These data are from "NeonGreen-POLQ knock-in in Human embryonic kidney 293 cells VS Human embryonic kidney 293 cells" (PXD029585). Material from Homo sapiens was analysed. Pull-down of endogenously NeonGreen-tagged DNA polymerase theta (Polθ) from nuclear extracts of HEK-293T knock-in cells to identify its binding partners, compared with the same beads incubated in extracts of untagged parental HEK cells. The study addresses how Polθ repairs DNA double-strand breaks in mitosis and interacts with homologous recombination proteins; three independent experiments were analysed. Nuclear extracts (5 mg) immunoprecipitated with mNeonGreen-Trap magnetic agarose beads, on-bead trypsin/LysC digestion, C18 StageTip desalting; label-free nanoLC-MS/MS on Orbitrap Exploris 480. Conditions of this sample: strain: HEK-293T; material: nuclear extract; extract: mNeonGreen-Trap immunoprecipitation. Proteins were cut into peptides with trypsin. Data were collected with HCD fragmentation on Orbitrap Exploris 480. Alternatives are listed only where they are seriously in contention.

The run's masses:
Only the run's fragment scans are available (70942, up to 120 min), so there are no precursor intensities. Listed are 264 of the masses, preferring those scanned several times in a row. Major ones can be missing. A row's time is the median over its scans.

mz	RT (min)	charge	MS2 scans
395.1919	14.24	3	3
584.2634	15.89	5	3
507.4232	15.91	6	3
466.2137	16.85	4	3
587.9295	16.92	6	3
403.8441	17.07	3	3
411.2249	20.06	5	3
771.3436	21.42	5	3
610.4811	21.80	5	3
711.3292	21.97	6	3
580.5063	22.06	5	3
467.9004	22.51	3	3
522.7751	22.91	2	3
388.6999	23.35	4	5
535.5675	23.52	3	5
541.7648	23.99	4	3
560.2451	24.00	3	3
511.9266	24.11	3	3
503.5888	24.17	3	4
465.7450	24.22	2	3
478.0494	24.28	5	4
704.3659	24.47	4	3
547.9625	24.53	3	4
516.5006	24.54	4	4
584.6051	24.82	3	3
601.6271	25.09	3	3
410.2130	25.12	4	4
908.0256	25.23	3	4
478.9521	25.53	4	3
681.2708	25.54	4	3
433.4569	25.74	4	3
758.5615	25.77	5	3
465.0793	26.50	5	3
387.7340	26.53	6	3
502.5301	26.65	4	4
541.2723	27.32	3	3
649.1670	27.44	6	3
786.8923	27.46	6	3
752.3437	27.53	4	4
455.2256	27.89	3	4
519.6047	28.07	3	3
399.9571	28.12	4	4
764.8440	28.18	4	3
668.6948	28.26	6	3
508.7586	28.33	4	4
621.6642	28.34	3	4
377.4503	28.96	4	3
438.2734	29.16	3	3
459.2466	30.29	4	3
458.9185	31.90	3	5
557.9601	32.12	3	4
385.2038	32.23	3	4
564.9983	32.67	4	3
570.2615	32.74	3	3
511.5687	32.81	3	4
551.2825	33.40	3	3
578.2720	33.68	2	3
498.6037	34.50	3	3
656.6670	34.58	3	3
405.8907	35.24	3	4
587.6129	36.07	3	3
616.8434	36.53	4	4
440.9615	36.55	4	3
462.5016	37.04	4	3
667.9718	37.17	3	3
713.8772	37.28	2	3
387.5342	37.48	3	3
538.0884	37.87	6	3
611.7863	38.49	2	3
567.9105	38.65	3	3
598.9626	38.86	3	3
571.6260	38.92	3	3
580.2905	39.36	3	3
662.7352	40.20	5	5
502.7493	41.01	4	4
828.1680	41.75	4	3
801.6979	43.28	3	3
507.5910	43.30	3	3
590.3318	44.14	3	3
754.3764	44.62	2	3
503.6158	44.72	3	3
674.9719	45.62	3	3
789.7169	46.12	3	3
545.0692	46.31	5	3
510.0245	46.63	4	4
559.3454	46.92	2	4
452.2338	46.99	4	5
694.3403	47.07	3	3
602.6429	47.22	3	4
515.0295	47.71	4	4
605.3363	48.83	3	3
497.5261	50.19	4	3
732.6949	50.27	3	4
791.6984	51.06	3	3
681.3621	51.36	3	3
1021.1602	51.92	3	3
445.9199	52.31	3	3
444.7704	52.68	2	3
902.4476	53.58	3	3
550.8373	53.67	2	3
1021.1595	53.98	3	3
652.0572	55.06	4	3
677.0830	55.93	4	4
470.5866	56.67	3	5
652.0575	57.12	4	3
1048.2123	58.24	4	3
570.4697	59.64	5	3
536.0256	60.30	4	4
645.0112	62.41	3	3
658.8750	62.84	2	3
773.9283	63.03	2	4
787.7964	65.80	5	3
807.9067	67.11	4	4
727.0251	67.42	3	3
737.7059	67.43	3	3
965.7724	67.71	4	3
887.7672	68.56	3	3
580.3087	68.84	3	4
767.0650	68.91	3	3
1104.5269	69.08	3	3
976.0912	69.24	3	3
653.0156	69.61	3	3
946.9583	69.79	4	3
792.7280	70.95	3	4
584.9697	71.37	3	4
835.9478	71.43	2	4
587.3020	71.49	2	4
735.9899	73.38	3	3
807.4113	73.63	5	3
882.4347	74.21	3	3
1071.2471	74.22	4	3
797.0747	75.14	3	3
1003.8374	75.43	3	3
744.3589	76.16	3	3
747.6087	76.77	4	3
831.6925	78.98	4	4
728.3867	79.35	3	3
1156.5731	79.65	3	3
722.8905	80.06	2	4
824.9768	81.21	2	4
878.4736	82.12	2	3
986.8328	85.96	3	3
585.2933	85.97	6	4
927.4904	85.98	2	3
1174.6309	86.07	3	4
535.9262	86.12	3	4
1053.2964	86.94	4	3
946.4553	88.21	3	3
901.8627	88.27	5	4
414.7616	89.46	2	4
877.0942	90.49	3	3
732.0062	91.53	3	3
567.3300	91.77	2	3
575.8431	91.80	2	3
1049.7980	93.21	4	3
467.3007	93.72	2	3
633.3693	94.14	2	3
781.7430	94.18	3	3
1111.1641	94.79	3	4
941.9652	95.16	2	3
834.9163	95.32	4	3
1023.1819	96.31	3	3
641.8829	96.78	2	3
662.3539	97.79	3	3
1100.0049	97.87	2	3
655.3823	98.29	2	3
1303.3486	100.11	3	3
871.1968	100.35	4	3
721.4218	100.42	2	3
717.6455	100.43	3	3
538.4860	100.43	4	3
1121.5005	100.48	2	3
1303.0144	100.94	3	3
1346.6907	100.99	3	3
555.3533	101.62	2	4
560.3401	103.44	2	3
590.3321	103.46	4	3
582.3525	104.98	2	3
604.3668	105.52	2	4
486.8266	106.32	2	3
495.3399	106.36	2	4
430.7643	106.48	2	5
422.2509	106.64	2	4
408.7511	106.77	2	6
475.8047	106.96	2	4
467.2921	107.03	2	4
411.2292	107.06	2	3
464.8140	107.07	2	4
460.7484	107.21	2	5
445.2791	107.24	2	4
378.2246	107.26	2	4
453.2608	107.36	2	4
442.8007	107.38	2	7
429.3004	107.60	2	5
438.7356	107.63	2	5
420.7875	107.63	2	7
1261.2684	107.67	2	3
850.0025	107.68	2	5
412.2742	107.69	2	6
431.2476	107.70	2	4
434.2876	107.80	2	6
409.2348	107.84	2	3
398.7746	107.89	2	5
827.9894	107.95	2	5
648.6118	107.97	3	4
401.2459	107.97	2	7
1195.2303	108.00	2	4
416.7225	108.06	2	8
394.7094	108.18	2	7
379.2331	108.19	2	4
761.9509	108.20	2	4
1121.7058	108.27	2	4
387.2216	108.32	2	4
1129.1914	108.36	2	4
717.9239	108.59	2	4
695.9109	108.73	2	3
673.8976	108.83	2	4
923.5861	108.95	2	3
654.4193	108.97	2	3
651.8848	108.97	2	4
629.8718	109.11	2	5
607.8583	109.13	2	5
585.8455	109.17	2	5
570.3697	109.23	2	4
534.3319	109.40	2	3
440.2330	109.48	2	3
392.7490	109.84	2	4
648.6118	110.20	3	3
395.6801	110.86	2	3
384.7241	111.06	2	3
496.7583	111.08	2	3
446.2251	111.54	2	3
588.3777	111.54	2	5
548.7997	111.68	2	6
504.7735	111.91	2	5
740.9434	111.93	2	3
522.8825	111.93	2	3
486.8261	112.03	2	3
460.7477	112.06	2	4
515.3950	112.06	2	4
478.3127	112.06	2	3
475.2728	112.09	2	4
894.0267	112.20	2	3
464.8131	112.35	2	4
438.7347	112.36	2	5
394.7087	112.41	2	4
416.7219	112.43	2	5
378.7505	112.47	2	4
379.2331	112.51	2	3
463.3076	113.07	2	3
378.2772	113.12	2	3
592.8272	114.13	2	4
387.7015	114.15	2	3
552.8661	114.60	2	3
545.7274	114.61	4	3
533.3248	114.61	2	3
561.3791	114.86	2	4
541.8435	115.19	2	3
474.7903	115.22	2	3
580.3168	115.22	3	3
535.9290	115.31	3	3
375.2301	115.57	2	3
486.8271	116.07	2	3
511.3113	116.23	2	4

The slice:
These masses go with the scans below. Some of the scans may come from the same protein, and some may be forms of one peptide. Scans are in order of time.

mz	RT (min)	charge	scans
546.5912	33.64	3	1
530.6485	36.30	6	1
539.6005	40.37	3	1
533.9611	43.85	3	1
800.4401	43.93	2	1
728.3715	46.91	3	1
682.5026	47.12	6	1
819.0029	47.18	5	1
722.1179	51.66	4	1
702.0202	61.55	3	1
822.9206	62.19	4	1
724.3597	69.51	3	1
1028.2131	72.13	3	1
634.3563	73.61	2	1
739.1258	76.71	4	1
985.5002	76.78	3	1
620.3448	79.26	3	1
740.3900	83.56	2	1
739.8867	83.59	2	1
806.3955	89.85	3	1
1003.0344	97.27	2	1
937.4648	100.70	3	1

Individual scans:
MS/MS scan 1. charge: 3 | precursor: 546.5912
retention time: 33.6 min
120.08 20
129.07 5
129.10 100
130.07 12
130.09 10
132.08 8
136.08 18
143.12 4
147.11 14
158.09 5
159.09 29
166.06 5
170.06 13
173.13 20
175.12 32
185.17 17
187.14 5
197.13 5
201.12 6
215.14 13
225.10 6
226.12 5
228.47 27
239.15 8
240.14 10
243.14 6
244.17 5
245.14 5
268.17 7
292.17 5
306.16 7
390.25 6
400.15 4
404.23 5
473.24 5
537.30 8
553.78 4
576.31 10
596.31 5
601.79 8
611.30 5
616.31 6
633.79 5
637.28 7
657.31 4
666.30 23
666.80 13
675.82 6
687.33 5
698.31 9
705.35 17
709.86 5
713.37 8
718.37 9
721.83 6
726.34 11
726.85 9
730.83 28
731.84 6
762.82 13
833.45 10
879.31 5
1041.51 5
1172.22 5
Candidate: WTEDSWKEADSKR - confident
Protein: Poly(A)-specific ribonuclease PARN (PARN, O95453)
Fragment matches:
m/z 158.09: y1-NH3+
m/z 159.09: W immonium
m/z 175.12: y1+
m/z 390.25: y3+
m/z 553.78: y9++
m/z 576.31: y5+
m/z 611.30: y10++
m/z 675.82: y11++
m/z 705.35: y6+
m/z 726.34: y12++
m/z 833.45: y7+

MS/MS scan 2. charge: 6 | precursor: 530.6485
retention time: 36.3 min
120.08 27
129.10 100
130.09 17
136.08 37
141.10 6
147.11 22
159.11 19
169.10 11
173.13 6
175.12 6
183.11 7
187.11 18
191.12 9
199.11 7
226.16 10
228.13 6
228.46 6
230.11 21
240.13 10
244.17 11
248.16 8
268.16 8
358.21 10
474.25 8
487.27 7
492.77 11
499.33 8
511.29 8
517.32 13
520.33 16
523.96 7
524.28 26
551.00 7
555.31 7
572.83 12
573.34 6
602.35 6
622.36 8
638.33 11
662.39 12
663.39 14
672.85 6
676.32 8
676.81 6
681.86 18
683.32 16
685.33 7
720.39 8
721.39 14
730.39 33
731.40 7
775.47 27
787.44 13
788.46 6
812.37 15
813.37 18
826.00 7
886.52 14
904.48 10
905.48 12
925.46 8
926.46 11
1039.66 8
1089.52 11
Candidate: TQKPPQKPAPAVVSVTPAVKDPLVKKPETK - fairly confident
Protein: Integrator complex subunit 12 (INTS12, Q96CB8)
Fragment matches:
m/z 129.10: y1-H2O+
m/z 130.09: y1-NH3+
m/z 147.11: y1+
m/z 228.13: b4++
m/z 230.11: b2+
m/z 240.13: internal-APA
m/z 248.16: y2+
m/z 268.16: internal-PAV
m/z 358.21: b3+
m/z 474.25: y4+
m/z 511.29: internal-PAVKD
m/z 517.32: y14+++
m/z 520.33: y9++
m/z 551.00: y15+++
m/z 572.83: b11++
m/z 602.35: y5+
m/z 622.36: b12++
m/z 663.39: b13-NH3++
m/z 775.47: y14++
m/z 826.00: y15++
m/z 1039.66: y9+
Probably mixed in: KASVLYIEGHMNPK [z=3] - y2+ 244.17, b5+ 499.33, b6+ 662.39, y7+ 812.37, y8+ 925.46

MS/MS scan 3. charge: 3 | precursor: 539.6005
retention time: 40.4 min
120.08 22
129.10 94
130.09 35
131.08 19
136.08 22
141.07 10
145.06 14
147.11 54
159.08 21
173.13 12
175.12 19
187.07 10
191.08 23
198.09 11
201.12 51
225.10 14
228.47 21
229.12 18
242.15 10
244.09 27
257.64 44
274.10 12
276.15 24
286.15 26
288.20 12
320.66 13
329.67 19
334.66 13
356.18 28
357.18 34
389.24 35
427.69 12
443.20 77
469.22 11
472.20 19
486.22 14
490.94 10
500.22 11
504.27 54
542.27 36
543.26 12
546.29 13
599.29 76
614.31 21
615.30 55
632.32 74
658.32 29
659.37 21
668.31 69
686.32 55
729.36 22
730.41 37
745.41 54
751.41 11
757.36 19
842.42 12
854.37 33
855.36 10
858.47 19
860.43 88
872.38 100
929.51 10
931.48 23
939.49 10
Candidate: GGRGDVGSADIQDLEK - confident
Protein: Signal recognition particle receptor subunit beta (SRPRB, Q9Y5M8)
Fragment matches:
m/z 129.10: y1-H2O+
m/z 130.09: y1-NH3+
m/z 131.08: internal-SA-CO
m/z 141.07: internal-SA-H2O
m/z 145.06: internal-GS
m/z 147.11: y1+
m/z 159.08: internal-SA
m/z 187.07: internal-AD
m/z 201.12: internal-DI-CO
m/z 229.12: internal-DI
m/z 242.15: internal-IQ
m/z 244.09: internal-QD
m/z 274.10: internal-SAD
m/z 276.15: y2+
m/z 334.66: b8-H2O++
m/z 357.18: internal-DIQ
m/z 389.24: y3+
m/z 427.69: b10-H2O++
m/z 443.20: b5+
m/z 472.20: internal-DIQD
m/z 486.22: internal-QDLE
m/z 504.27: y4+
m/z 542.27: b6+
m/z 599.29: b7+
m/z 614.31: y5-H2O+
m/z 615.30: y5-NH3+
m/z 632.32: y5+
m/z 658.32: a8+
m/z 668.31: b8-H2O+
m/z 686.32: b8+
m/z 729.36: a9+
m/z 745.41: y6+
m/z 757.36: b9+
m/z 842.42: y7-H2O+
m/z 854.37: b10-H2O+
m/z 855.36: b10-NH3+
m/z 860.43: y7+
m/z 872.38: b10+
m/z 931.48: y8+

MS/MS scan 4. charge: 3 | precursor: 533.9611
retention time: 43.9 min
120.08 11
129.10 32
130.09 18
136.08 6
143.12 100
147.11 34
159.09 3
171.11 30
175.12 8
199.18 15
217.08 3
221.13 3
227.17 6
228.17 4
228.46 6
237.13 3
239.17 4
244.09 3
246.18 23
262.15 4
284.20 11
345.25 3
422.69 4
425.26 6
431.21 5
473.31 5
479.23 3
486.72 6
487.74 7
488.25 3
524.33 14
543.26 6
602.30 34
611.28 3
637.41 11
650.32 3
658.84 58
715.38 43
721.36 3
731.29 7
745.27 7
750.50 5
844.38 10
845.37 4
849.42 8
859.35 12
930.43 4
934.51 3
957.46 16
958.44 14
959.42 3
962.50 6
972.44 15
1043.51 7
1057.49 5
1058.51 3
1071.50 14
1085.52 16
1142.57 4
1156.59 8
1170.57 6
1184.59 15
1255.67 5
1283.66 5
Candidate: GLLLSRENEDQVVK - confident
Protein: 2-hydroxyacyl-CoA lyase 2 (ILVBL, A1L0T0)
Fragment matches:
m/z 129.10: y1-H2O+
m/z 130.09: y1-NH3+
m/z 143.12: a2+
m/z 147.11: y1+
m/z 171.11: b2+
m/z 199.18: internal-LL-CO
m/z 227.17: internal-LL
m/z 228.17: y2-H2O+
m/z 244.09: internal-EN
m/z 246.18: y2+
m/z 284.20: b3+
m/z 345.25: y3+
m/z 473.31: y4+
m/z 602.30: y10++
m/z 658.84: y11++
m/z 715.38: y12++

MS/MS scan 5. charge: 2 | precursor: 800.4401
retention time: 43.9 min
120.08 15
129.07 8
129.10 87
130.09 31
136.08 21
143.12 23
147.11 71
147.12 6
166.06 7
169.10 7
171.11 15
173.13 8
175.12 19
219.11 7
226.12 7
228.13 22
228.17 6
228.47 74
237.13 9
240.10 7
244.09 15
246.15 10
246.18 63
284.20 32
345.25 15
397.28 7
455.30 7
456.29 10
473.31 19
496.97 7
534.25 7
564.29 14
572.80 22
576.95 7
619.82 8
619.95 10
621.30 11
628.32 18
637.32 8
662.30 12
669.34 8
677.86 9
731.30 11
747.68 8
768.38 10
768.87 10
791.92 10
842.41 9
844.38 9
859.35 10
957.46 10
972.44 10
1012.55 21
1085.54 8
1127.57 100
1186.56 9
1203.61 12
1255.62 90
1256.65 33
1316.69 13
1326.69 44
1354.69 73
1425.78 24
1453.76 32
Same neutral mass as scan 4, at another charge and at about the same time. Shared peaks include that scan's b2+, b3+, y1+, y2+, y3+ and y4+.
Candidate: GLLLSRENEDQVVK - confident
Protein: 2-hydroxyacyl-CoA lyase 2 (ILVBL, A1L0T0)
Fragment matches:
m/z 129.10: y1-H2O+
m/z 130.09: y1-NH3+
m/z 143.12: a2+
m/z 147.11: y1+
m/z 171.11: b2+
m/z 228.13: internal-QV
m/z 228.17: y2-H2O+
m/z 244.09: internal-EN
m/z 246.18: y2+
m/z 284.20: b3+
m/z 345.25: y3+
m/z 397.28: b4+
m/z 455.30: y4-H2O+
m/z 456.29: y4-NH3+
m/z 473.31: y4+
m/z 564.29: b10++
m/z 628.32: b11++
m/z 669.34: b12-NH3++
m/z 677.86: b12++
m/z 791.92: precursor-NH3++
m/z 1127.57: b10+
m/z 1186.56: y10-NH3+
m/z 1203.61: y10+
m/z 1255.62: b11+
m/z 1316.69: y11+
m/z 1326.69: a12+
m/z 1354.69: b12+
m/z 1453.76: b13+

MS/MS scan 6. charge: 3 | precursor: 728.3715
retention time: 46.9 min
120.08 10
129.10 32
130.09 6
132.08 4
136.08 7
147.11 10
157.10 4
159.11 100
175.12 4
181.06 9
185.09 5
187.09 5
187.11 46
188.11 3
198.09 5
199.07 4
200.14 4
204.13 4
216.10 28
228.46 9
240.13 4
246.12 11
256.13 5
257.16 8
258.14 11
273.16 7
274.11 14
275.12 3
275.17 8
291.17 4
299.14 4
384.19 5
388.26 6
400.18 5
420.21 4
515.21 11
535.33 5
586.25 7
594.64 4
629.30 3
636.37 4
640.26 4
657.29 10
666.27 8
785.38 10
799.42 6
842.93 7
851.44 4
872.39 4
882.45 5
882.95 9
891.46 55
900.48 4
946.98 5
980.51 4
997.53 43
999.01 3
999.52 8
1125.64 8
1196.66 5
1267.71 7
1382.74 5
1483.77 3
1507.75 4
Candidate: SVSQPSNTDAAKPTYTFLQK - confident
Protein: Sentrin-specific protease 7 (SENP7, Q9BQF6)
Fragment matches:
m/z 120.08: F immonium
m/z 129.10: y1-H2O+
m/z 130.09: y1-NH3+
m/z 136.08: Y immonium
m/z 147.11: y1+
m/z 157.10: internal-PS-CO
m/z 159.11: a2+
m/z 185.09: internal-PS
m/z 187.11: b2+
m/z 198.09: internal-SQ-H2O
m/z 200.14: internal-AK
m/z 216.10: internal-SQ
m/z 256.13: b3-H2O+
m/z 257.16: y2-H2O+
m/z 258.14: y2-NH3+
m/z 275.17: y2+
m/z 299.14: internal-PSN
m/z 384.19: b4-H2O+
m/z 388.26: y3+
m/z 400.18: internal-SQPS
m/z 515.21: internal-PSNTD
m/z 535.33: y4+
m/z 586.25: internal-PSNTDA
m/z 636.37: y5+
m/z 799.42: y6+
m/z 842.93: y15++
m/z 882.45: y16-H2O++
m/z 882.95: y16-NH3++
m/z 891.46: y16++
m/z 900.48: y7+
m/z 946.98: y17-NH3++
m/z 980.51: y8-NH3+
m/z 997.53: y8+
m/z 999.01: y18++
m/z 1125.64: y9+
m/z 1196.66: y10+
m/z 1267.71: y11+
m/z 1382.74: y12+
m/z 1483.77: y13+

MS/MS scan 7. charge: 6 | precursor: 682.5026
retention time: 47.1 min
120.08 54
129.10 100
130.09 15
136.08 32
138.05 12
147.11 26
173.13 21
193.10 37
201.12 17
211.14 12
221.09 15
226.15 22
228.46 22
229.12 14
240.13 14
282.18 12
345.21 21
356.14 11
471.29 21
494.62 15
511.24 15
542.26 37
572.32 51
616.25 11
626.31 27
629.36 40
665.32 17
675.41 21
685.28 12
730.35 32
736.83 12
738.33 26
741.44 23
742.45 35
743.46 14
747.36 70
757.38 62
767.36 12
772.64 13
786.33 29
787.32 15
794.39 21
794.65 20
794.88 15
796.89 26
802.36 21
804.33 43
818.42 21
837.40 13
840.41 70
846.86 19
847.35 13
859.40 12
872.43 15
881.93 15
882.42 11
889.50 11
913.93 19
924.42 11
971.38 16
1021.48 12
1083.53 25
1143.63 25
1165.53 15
Candidate: KQEDDSTISTEFEKPSENYHQDPKLPEEITTKPTK - tentative
Protein: Sentrin-specific protease 7 (SENP7, Q9BQF6), if the peptide is right
Fragment matches:
m/z 120.08: b2-H2O++
m/z 129.10: y1-H2O+
m/z 130.09: y1-NH3+
m/z 136.08: Y immonium
m/z 147.11: y1+
m/z 240.13: b2-NH3+
m/z 345.21: y3+
m/z 356.14: internal-PEE
m/z 494.62: y13+++
m/z 572.32: y10++
m/z 616.25: b5+
m/z 675.41: y6+
m/z 685.28: b6-H2O+
m/z 741.44: y13++
m/z 786.33: b7-H2O+
m/z 787.32: b7-NH3+
m/z 804.33: b7+
m/z 859.40: b15-H2O++
m/z 1143.63: y10+

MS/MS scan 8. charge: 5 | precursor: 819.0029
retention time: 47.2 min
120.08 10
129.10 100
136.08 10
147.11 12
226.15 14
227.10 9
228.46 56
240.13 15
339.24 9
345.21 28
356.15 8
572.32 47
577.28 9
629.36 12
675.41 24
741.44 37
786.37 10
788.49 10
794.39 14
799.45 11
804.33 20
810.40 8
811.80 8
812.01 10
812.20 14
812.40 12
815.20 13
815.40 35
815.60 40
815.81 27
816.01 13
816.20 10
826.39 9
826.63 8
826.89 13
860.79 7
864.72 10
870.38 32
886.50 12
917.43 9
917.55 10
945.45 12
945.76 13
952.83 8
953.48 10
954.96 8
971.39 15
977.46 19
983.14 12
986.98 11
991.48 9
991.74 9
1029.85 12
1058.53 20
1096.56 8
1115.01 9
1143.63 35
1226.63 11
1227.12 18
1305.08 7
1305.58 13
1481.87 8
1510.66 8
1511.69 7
Candidate: KQEDDSTISTEFEKPSENYHQDPKLPEEITTKPTK at M+1 - fairly confident
Protein: Sentrin-specific protease 7 (SENP7, Q9BQF6)
Fragment matches:
m/z 120.08: F immonium
m/z 129.10: y1-H2O+
m/z 136.08: Y immonium
m/z 147.11: y1+
m/z 226.15: internal-KP
m/z 227.10: internal-PE
m/z 240.13: b2-NH3+
m/z 339.24: internal-PKL
m/z 345.21: y3+
m/z 356.15: internal-PEE
m/z 572.32: y10++
m/z 675.41: y6+
m/z 741.44: y13++
m/z 788.49: y7+
m/z 804.33: b7+
m/z 815.20: precursor-H2O^5
m/z 815.40: precursor-NH3^5
m/z 815.60: precursor-NH3^5 isotope
m/z 815.81: precursor-NH3^5 2nd isotope
m/z 816.01: precursor-NH3^5 3rd isotope
m/z 860.79: y22+++
m/z 870.38: b22+++
m/z 917.43: b8+
m/z 952.83: y24+++
m/z 983.14: b25+++
m/z 1058.53: y27+++
m/z 1115.01: b19++
m/z 1143.63: y10+
m/z 1226.63: y21++
m/z 1305.08: b22++
m/z 1305.58: b22++ isotope
m/z 1481.87: y13+
m/z 1510.66: b13+

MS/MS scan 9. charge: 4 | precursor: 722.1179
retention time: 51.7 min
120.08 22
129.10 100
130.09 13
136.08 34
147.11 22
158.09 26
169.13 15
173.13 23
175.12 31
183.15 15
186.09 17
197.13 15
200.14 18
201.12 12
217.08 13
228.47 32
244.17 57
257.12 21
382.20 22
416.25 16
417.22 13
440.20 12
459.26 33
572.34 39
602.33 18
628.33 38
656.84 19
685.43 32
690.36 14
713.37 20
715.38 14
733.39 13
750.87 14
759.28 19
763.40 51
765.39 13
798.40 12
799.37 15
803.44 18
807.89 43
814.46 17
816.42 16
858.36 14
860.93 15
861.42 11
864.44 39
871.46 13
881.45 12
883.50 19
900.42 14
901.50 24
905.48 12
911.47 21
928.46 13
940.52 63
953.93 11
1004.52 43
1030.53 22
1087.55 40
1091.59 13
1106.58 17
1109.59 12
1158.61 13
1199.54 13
Candidate: SLKSPSDTLDGRNENLQESEILSQPK - confident
Protein: Partner and localizer of BRCA2 (PALB2, Q86YC2)
Fragment matches:
m/z 129.10: y1-H2O+
m/z 130.09: y1-NH3+
m/z 147.11: y1+
m/z 173.13: a2+
m/z 201.12: b2+
m/z 244.17: y2+
m/z 416.25: b4+
m/z 459.26: y4+
m/z 572.34: y5+
m/z 685.43: y6+
m/z 750.87: b14++
m/z 798.40: b8-H2O+
m/z 799.37: b8-NH3+
m/z 807.89: b15++
m/z 814.46: y7+
m/z 816.42: b8+
m/z 864.44: b16++
m/z 883.50: y8-H2O+
m/z 901.50: y8+
m/z 911.47: b9-H2O+
m/z 928.46: b17++
m/z 1030.53: y9+
m/z 1158.61: y10+

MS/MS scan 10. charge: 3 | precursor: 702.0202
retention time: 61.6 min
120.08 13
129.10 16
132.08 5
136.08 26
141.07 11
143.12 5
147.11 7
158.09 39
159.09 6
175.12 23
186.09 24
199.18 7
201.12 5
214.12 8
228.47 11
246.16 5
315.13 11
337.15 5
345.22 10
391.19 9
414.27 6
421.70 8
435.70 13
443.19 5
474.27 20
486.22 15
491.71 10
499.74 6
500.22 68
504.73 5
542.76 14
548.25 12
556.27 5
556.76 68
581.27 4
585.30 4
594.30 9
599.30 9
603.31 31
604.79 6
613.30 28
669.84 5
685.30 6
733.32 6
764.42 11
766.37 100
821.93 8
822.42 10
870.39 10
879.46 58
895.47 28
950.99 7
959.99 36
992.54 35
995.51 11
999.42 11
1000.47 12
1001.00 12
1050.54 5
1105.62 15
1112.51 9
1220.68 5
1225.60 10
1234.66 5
Candidate: NAEFDRHELLIYEEVAR - confident
Protein: MAGUK p55 subfamily member 2 (MPP2, Q14168)
Fragment matches:
m/z 120.08: F immonium
m/z 136.08: Y immonium
m/z 158.09: a2+
m/z 175.12: y1+
m/z 186.09: b2+
m/z 246.16: y2+
m/z 315.13: b3+
m/z 345.22: y3+
m/z 435.70: b7++
m/z 474.27: y4+
m/z 491.71: b8-NH3++
m/z 500.22: b8++
m/z 548.25: b9-NH3++
m/z 556.76: b9++
m/z 585.30: y5-H2O+
m/z 603.31: y5+
m/z 604.79: b10-NH3++
m/z 613.30: b10++
m/z 669.84: b11++
m/z 733.32: b6+
m/z 764.42: y12++
m/z 766.37: y6+
m/z 821.93: y13++
m/z 822.42: y13++ isotope
m/z 870.39: b7+
m/z 879.46: y7+
m/z 895.47: y14++
m/z 950.99: y15-H2O++
m/z 959.99: y15++
m/z 992.54: y8+
m/z 995.51: y16++
m/z 1105.62: y9+
m/z 1112.51: b9+
m/z 1225.60: b10+
m/z 1234.66: y10+

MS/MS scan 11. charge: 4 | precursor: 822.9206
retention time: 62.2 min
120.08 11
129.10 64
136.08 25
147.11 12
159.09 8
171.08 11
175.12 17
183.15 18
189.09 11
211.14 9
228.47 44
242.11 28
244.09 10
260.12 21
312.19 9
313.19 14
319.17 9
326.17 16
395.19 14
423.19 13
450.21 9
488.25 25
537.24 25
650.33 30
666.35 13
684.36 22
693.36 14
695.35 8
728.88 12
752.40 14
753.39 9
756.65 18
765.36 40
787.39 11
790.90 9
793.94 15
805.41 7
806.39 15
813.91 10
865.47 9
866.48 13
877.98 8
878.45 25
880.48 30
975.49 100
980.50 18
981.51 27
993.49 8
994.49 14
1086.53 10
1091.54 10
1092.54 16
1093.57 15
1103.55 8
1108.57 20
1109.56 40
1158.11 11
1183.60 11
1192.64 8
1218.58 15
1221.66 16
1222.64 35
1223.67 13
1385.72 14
Candidate: DEKPLTPVPSKPPVTPATSQDQPLDLSMGSR - fairly confident
Protein: Histone-lysine N-methyltransferase MECOM (MECOM, Q03112)
Fragment matches:
m/z 175.12: y1+
m/z 260.12: y5-H2O++
m/z 312.19: internal-PLT
m/z 313.19: internal-PSK
m/z 319.17: y3+
m/z 326.17: internal-PLD
m/z 450.21: y4+
m/z 488.25: y9++
m/z 537.24: y5+
m/z 650.33: y6+
m/z 666.35: b6-H2O+
m/z 684.36: b6+
m/z 765.36: y7+
m/z 793.94: b15++
m/z 878.45: y8+
m/z 880.48: b8+
m/z 975.49: y9+
m/z 1086.53: y10-NH3+
m/z 1093.57: b21++
m/z 1103.55: y10+
m/z 1218.58: y11+

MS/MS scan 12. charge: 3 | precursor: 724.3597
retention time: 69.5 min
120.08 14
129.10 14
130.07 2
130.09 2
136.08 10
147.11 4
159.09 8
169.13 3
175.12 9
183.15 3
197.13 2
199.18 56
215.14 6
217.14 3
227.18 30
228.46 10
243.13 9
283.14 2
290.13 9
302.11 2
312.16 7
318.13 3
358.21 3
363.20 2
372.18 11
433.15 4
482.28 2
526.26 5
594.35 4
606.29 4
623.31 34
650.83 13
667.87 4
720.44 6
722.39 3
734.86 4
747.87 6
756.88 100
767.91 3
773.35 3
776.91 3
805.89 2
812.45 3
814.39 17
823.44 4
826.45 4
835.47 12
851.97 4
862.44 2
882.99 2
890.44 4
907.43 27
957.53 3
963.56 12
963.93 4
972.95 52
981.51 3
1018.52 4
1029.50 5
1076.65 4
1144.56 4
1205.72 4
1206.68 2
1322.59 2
Candidate: LIMWDPDRYGTTVPYTSR - confident
Protein: MAGUK p55 subfamily member 2 (MPP2, Q14168)
Fragment matches:
m/z 136.08: Y immonium
m/z 159.09: W immonium
m/z 169.13: internal-VP-CO
m/z 175.12: y1+
m/z 197.13: internal-VP
m/z 199.18: a2+
m/z 227.18: b2+
m/z 290.13: internal-MW-CO
m/z 302.11: internal-WD
m/z 312.16: y5++
m/z 318.13: internal-MW
m/z 358.21: b3+
m/z 363.20: y3+
m/z 433.15: internal-MWD
m/z 526.26: y4+
m/z 606.29: y5-NH3+
m/z 623.31: y5+
m/z 650.83: y11++
m/z 722.39: y6+
m/z 747.87: y13-H2O++
m/z 756.88: y13++
m/z 805.89: y14-NH3++
m/z 814.39: y14++
m/z 823.44: y7+
m/z 907.43: y15++
m/z 963.93: y16-H2O++
m/z 972.95: y16++
m/z 981.51: y9+
m/z 1029.50: y17++
m/z 1144.56: y10+

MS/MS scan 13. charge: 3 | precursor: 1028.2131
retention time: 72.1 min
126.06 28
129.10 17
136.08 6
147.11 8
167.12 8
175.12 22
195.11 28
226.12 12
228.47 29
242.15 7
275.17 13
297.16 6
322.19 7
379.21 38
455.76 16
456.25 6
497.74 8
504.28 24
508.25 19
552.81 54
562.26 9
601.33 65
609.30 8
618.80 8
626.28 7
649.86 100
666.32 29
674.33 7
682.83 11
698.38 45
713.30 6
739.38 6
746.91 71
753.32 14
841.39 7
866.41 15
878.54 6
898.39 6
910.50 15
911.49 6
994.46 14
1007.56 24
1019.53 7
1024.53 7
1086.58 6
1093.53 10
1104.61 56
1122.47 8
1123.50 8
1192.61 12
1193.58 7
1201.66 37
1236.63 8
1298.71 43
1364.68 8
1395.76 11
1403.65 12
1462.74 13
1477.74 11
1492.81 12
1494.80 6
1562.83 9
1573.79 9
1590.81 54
Candidate: GAPAADDDKGPQQLLLPPPPPPPPAAALDGAK - confident
Protein: Forkhead box protein G1 (FOXG1, P55316)
Fragment matches:
m/z 129.10: y1-H2O+
m/z 147.11: y1+
m/z 167.12: internal-PP-CO
m/z 195.11: internal-PP
m/z 226.12: b3+
m/z 242.15: internal-QL
m/z 275.17: y3+
m/z 297.16: b4+
m/z 455.76: y10++
m/z 504.28: y11++
m/z 552.81: y12++
m/z 562.26: b12++
m/z 601.33: y13++
m/z 626.28: b13++
m/z 649.86: y14++
m/z 682.83: b14++
m/z 698.38: y15++
m/z 739.38: b15++
m/z 746.91: y16++
m/z 898.39: b10+
m/z 910.50: y10+
m/z 1007.56: y11+
m/z 1086.58: y12-H2O+
m/z 1104.61: y12+
m/z 1123.50: b12+
m/z 1201.66: y13+
m/z 1298.71: y14+
m/z 1395.76: y15+
m/z 1477.74: b15+
m/z 1492.81: y16+
m/z 1573.79: b16-NH3+
m/z 1590.81: b16+

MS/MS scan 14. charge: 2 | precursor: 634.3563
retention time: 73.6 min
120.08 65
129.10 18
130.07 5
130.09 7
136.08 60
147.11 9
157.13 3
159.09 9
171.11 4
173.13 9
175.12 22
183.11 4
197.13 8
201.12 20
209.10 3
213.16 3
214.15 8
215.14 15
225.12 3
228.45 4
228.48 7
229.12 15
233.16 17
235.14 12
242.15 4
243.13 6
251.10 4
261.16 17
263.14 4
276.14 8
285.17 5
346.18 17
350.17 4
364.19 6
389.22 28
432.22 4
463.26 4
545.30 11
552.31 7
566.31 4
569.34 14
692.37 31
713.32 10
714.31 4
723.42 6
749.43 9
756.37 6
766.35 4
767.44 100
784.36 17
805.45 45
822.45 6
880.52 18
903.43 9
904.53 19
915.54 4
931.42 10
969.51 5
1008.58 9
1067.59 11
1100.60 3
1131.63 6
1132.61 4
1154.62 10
Candidate: LSYVLFIQER - confident
Protein: Glycerol-3-phosphate acyltransferase 1, mitochondrial (GPAM, Q9HCL2)
Fragment matches:
m/z 120.08: F immonium
m/z 136.08: Y immonium
m/z 173.13: a2+
m/z 175.12: y1+
m/z 183.11: b2-H2O+
m/z 201.12: b2+
m/z 213.16: internal-VL
m/z 214.15: internal-IQ-CO
m/z 235.14: internal-YV-CO
m/z 242.15: internal-IQ
m/z 251.10: internal-SY
m/z 263.14: internal-YV
m/z 346.18: b3-H2O+
m/z 350.17: internal-SYV
m/z 364.19: b3+
m/z 432.22: y3+
m/z 463.26: b4+
m/z 545.30: y4+
m/z 692.37: y5+
m/z 805.45: y6+
m/z 904.53: y7+
m/z 1067.59: y8+
m/z 1154.62: y9+
Probably mixed in: LFQLPTPPLSR [z=2] - b2+ 261.16, b3+ 389.22, y5+ 569.34, y7+ 767.44, y8+ 880.52, y9+ 1008.58

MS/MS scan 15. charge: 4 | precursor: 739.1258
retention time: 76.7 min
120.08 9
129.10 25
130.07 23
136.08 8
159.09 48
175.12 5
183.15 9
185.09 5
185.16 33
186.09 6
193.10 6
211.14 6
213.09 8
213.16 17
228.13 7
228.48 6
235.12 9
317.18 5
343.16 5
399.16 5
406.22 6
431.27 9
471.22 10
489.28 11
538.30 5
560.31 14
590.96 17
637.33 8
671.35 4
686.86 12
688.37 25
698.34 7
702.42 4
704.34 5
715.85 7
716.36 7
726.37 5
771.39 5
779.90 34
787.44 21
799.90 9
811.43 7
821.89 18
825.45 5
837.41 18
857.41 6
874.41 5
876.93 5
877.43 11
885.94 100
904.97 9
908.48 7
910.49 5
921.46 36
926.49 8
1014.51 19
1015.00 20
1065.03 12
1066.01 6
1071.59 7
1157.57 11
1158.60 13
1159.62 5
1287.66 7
Candidate: LVEGLQGQTWAPDWVEELREADRQK - fairly confident
Protein: 2-hydroxyacyl-CoA lyase 2 (ILVBL, A1L0T0)
Fragment matches:
m/z 129.10: y1-H2O+
m/z 159.09: W immonium
m/z 185.09: internal-PD-CO
m/z 185.16: a2+
m/z 186.09: internal-QG
m/z 213.09: internal-PD
m/z 213.16: b2+
m/z 399.16: internal-PDW
m/z 431.27: y3+
m/z 590.96: y14+++
m/z 637.33: y10++
m/z 686.86: y11++
m/z 771.39: y12-NH3++
m/z 779.90: y12++
m/z 825.45: b8+
m/z 837.41: y13++
m/z 876.93: y14-H2O++
m/z 877.43: y14-NH3++
m/z 885.94: y14++
m/z 908.48: b9-H2O+
m/z 921.46: y15++
m/z 926.49: b9+
m/z 1065.03: y17++
m/z 1157.57: y19++

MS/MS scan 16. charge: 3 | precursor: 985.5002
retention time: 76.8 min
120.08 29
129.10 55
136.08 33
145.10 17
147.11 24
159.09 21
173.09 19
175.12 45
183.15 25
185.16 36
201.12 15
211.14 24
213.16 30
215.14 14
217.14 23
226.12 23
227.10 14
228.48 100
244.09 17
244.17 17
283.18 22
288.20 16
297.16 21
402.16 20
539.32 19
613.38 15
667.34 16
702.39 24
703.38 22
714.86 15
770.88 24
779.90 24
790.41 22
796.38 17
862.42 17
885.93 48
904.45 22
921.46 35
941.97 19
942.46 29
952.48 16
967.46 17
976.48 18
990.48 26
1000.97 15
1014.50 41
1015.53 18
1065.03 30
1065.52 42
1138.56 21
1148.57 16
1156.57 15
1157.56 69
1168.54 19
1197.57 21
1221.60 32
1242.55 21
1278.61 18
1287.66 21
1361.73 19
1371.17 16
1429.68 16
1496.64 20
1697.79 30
Candidate: LVEGLQGQTWAPDWVEELREADRQK at M+1 - fairly confident
Protein: 2-hydroxyacyl-CoA lyase 2 (ILVBL, A1L0T0)
Fragment matches:
m/z 129.10: y1-H2O+
m/z 147.11: y1+
m/z 159.09: W immonium
m/z 185.16: a2+
m/z 213.16: b2+
m/z 779.90: y12++
m/z 885.93: y14++
m/z 921.46: y15++
m/z 1014.50: y16++
m/z 1065.03: y17++
m/z 1148.57: y19-H2O++
m/z 1157.56: y19++
m/z 1221.60: y20++
m/z 1371.17: y23++

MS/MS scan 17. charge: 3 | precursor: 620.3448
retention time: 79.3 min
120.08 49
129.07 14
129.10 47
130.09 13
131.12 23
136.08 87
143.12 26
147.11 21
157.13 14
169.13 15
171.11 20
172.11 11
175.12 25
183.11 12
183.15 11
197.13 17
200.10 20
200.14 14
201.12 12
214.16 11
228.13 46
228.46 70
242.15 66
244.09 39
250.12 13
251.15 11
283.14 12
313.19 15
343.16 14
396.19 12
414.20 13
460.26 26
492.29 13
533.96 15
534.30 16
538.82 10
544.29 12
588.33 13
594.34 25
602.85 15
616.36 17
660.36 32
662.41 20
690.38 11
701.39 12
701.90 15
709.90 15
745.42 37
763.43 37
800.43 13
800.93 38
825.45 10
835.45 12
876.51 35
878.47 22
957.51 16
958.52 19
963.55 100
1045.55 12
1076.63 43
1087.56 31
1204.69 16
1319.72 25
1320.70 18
Candidate: GALQAVDQLSLFRPLCK - confident
Protein: 2-hydroxyacyl-CoA lyase 2 (ILVBL, A1L0T0)
Fragment matches:
m/z 120.08: F immonium
m/z 129.07: b2+
m/z 129.10: y1-H2O+
m/z 130.09: y1-NH3+
m/z 143.12: internal-AV-CO
m/z 147.11: y1+
m/z 171.11: internal-AV
m/z 172.11: internal-QA-CO
m/z 183.11: internal-LS-H2O
m/z 200.10: internal-QA
m/z 201.12: internal-LS
m/z 214.16: a3+
m/z 242.15: b3+
m/z 244.09: internal-DQ
m/z 250.12: y2+
m/z 313.19: internal-ALQ
m/z 343.16: internal-VDQ
m/z 460.26: y4+
m/z 538.82: y9++
m/z 594.34: y10-NH3++
m/z 602.85: y10++
m/z 616.36: y5+
m/z 660.36: y11++
m/z 709.90: y12++
m/z 745.42: y13++
m/z 763.43: y6+
m/z 800.43: y14-H2O++
m/z 800.93: y14-NH3++
m/z 876.51: y7+
m/z 878.47: b9-H2O+
m/z 963.55: y8+
m/z 1076.63: y9+
m/z 1204.69: y10+
m/z 1319.72: y11+

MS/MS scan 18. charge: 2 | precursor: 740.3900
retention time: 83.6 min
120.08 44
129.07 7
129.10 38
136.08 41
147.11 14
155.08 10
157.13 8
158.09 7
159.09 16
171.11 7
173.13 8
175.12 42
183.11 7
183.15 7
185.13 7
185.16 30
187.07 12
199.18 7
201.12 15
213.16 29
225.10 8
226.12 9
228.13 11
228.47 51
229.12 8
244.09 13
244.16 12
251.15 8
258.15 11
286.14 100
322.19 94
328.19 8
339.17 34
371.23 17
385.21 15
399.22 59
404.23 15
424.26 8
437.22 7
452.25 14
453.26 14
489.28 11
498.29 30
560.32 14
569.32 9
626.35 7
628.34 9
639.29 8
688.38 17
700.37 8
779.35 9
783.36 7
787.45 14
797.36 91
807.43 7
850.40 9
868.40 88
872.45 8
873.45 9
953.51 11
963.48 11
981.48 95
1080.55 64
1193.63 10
Candidate: ADVIVLAGTVCDFR at M+1 - confident
Protein: 2-hydroxyacyl-CoA lyase 2 (ILVBL, A1L0T0)
Fragment matches:
m/z 120.08: F immonium
m/z 129.07: internal-AG
m/z 157.13: internal-LA-CO
m/z 158.09: y1-NH3+
m/z 173.13: internal-TV-CO
m/z 175.12: y1+
m/z 183.11: internal-TV-H2O
m/z 185.13: internal-LA
m/z 185.16: internal-VI-CO
m/z 187.07: b2+
m/z 201.12: internal-TV
m/z 213.16: internal-VI
m/z 258.15: a3+
m/z 286.14: b3+
m/z 322.19: y2+
m/z 328.19: internal-DVI
m/z 399.22: b4+
m/z 498.29: b5+
m/z 639.29: y5+
m/z 779.35: y7-H2O+
m/z 797.36: y7+
m/z 868.40: y8+
m/z 963.48: y9-H2O+
m/z 981.48: y9+
m/z 1080.55: y10+
m/z 1193.63: y11+

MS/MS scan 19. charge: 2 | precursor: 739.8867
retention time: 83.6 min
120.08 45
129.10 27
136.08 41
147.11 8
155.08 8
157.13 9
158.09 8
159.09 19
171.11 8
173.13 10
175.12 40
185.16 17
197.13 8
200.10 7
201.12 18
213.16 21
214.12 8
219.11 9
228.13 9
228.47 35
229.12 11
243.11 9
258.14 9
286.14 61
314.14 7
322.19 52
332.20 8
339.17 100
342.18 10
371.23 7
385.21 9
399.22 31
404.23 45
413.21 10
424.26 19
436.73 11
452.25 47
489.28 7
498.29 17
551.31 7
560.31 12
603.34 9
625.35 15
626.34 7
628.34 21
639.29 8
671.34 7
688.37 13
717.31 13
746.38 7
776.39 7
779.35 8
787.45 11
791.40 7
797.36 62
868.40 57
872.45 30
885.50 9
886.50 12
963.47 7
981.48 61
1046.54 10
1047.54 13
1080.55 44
Candidate: ADVIVLAGTVCDFR - confident
Protein: 2-hydroxyacyl-CoA lyase 2 (ILVBL, A1L0T0)
Fragment matches:
m/z 120.08: F immonium
m/z 158.09: y1-NH3+
m/z 175.12: y1+
m/z 258.14: a3+
m/z 286.14: b3+
m/z 322.19: y2+
m/z 371.23: a4+
m/z 399.22: b4+
m/z 498.29: b5+
m/z 639.29: y5+
m/z 779.35: y7-H2O+
m/z 797.36: y7+
m/z 868.40: y8+
m/z 963.47: y9-H2O+
m/z 981.48: y9+
m/z 1080.55: y10+

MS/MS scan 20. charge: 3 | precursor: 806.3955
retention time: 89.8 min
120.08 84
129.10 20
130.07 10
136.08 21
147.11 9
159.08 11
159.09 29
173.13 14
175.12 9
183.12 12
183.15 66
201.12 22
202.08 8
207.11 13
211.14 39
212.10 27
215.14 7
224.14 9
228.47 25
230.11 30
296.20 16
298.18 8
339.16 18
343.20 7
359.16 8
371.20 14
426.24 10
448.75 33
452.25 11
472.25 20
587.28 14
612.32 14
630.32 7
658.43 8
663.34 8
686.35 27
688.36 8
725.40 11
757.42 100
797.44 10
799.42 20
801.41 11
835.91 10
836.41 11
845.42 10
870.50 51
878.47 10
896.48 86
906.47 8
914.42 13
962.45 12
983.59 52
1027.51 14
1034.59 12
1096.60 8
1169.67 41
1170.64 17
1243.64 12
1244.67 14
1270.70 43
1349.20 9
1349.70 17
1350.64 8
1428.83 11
Candidate: SNLKDPSYGWEILDEFYNVK - fairly confident
Protein: Histone-lysine N-methyltransferase MECOM (MECOM, Q03112)
Fragment matches:
m/z 120.08: F immonium
m/z 129.10: y1-H2O+
m/z 136.08: Y immonium
m/z 147.11: y1+
m/z 159.09: W immonium
m/z 202.08: b2+
m/z 343.20: y3-NH3+
m/z 426.24: b4-NH3+
m/z 914.42: y7+
m/z 962.45: b9+
m/z 1027.51: y8+
Probably mixed in: ISLPLPNFSSLNLRETNLDSLPLVDTHSK [z=4] - b2+ 201.12, y3+ 371.20, y4+ 472.25, y5+ 587.28, y6+ 686.35, y8+ 896.48, y10+ 1096.60

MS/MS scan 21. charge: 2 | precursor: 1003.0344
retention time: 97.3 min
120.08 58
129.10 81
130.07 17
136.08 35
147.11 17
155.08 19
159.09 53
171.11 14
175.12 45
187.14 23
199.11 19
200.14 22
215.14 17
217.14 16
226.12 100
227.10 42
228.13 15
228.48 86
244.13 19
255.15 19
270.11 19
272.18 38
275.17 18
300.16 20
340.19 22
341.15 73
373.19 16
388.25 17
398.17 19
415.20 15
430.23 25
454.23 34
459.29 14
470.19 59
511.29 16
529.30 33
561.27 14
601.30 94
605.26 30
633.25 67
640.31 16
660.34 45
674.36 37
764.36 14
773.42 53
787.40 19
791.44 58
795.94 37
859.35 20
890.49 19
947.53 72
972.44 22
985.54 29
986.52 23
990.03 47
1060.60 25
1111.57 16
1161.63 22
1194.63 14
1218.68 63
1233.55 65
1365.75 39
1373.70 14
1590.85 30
Candidate: WLDPGAFGTLGVGAGFALGAK - confident
Protein: 2-hydroxyacyl-CoA lyase 2 (ILVBL, A1L0T0)
Fragment matches:
m/z 120.08: F immonium
m/z 129.10: y1-H2O+
m/z 147.11: y1+
m/z 159.09: W immonium
m/z 200.14: y2-H2O+
m/z 226.12: internal-PGA
m/z 228.13: internal-VGA
m/z 270.11: internal-DPG
m/z 272.18: a2+
m/z 275.17: y3+
m/z 341.15: internal-DPGA
m/z 373.19: internal-PGAF
m/z 388.25: y4+
m/z 415.20: b3+
m/z 459.29: y5+
m/z 640.31: b6+
m/z 791.44: y9+
m/z 795.94: y18++
m/z 947.53: y11+
m/z 1060.60: y12+
m/z 1218.68: y14+
m/z 1365.75: y15+
m/z 1590.85: y18+

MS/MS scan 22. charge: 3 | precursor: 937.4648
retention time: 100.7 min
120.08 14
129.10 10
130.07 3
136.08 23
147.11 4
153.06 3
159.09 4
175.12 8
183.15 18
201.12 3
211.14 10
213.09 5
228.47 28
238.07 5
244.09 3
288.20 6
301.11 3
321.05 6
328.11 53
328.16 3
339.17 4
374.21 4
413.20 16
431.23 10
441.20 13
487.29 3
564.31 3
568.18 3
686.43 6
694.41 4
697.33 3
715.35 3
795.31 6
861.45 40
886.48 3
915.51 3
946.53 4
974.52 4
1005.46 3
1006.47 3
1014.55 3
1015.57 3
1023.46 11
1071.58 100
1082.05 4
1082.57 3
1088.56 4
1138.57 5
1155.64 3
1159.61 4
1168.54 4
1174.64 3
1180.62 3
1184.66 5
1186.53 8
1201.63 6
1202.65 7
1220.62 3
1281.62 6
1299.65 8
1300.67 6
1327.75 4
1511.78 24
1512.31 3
Candidate: EGS(ph)PYKAPIYIPDDIPIPAEFELR - fairly confident
Protein: Histone-lysine N-methyltransferase MECOM (MECOM, Q03112)
Fragment matches:
m/z 120.08: F immonium
m/z 136.08: Y immonium
m/z 175.12: y1+
m/z 183.15: internal-PI-CO
m/z 211.14: internal-PI
m/z 213.09: internal-PD
m/z 288.20: y2+
m/z 328.11: internal-PDD
m/z 374.21: internal-PIY
m/z 431.23: y7++
m/z 441.20: internal-IPDD
m/z 487.29: internal-PIYI
m/z 564.31: y4+
m/z 715.35: b7-H3PO4+
m/z 795.31: b7-H2O+
m/z 861.45: y7+
m/z 974.52: y8+
m/z 1005.46: b9-H2O+
m/z 1006.47: b9-H2O+ isotope
m/z 1023.46: b9+
m/z 1071.58: y9+
m/z 1088.56: b10-H3PO4+
m/z 1180.62: y20++
m/z 1184.66: y10+
m/z 1186.53: b10+
m/z 1201.63: b11-H3PO4+
m/z 1220.62: y21-NH3++
m/z 1511.78: y13+

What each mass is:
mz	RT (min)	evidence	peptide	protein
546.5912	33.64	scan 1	WTEDSWKEADSKR	PARN
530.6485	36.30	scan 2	TQKPPQKPAPAVVSVTPAVKDPLVKKPETK	INTS12
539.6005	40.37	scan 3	GGRGDVGSADIQDLEK	SRPRB
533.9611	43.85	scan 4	GLLLSRENEDQVVK	ILVBL
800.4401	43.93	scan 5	GLLLSRENEDQVVK	ILVBL
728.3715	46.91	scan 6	SVSQPSNTDAAKPTYTFLQK	SENP7
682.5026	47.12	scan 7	KQEDDSTISTEFEKPSENYHQDPKLPEEITTKPTK (uncertain)	SENP7, if the peptide is right
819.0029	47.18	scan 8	KQEDDSTISTEFEKPSENYHQDPKLPEEITTKPTK at M+1	SENP7
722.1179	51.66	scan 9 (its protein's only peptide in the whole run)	SLKSPSDTLDGRNENLQESEILSQPK	PALB2 (rests on one peptide)
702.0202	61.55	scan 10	NAEFDRHELLIYEEVAR	MPP2
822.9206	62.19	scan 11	DEKPLTPVPSKPPVTPATSQDQPLDLSMGSR	MECOM
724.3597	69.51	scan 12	LIMWDPDRYGTTVPYTSR	MPP2
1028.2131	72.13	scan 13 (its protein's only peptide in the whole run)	GAPAADDDKGPQQLLLPPPPPPPPAAALDGAK	FOXG1 (rests on one peptide)
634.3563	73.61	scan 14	LSYVLFIQER	GPAM
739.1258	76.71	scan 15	LVEGLQGQTWAPDWVEELREADRQK	ILVBL
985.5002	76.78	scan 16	LVEGLQGQTWAPDWVEELREADRQK at M+1	ILVBL
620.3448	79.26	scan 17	GALQAVDQLSLFRPLCK	ILVBL
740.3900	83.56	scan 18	ADVIVLAGTVCDFR at M+1	ILVBL
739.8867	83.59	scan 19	ADVIVLAGTVCDFR	ILVBL
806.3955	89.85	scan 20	SNLKDPSYGWEILDEFYNVK	MECOM
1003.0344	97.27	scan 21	WLDPGAFGTLGVGAGFALGAK	ILVBL
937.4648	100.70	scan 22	EGS(ph)PYKAPIYIPDDIPIPAEFELR	MECOM

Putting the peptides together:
- Scans 4, 5, 15, 16, 17, 18, 19 and 21: 5 peptides of 2-hydroxyacyl-CoA lyase 2 (ILVBL, A1L0T0). These scans cover residues 158-174, 344-357, 405-429, 487-507 and 586-599 of its 632 residues.
- Scans 6 and 8: 2 peptides of Sentrin-specific protease 7 (SENP7, Q9BQF6). These scans cover residues 328-362 and 699-718 of its 1050 residues. Scan 7 may belong here too.
- Scans 10 and 12: 2 peptides of MAGUK p55 subfamily member 2 (MPP2, Q14168). These scans cover residues 352-368 and 394-411 of its 576 residues.
- Scans 11, 20 and 22: 3 peptides of Histone-lysine N-methyltransferase MECOM (MECOM, Q03112). These scans cover residues 60-83, 115-134 and 750-780 of its 1230 residues.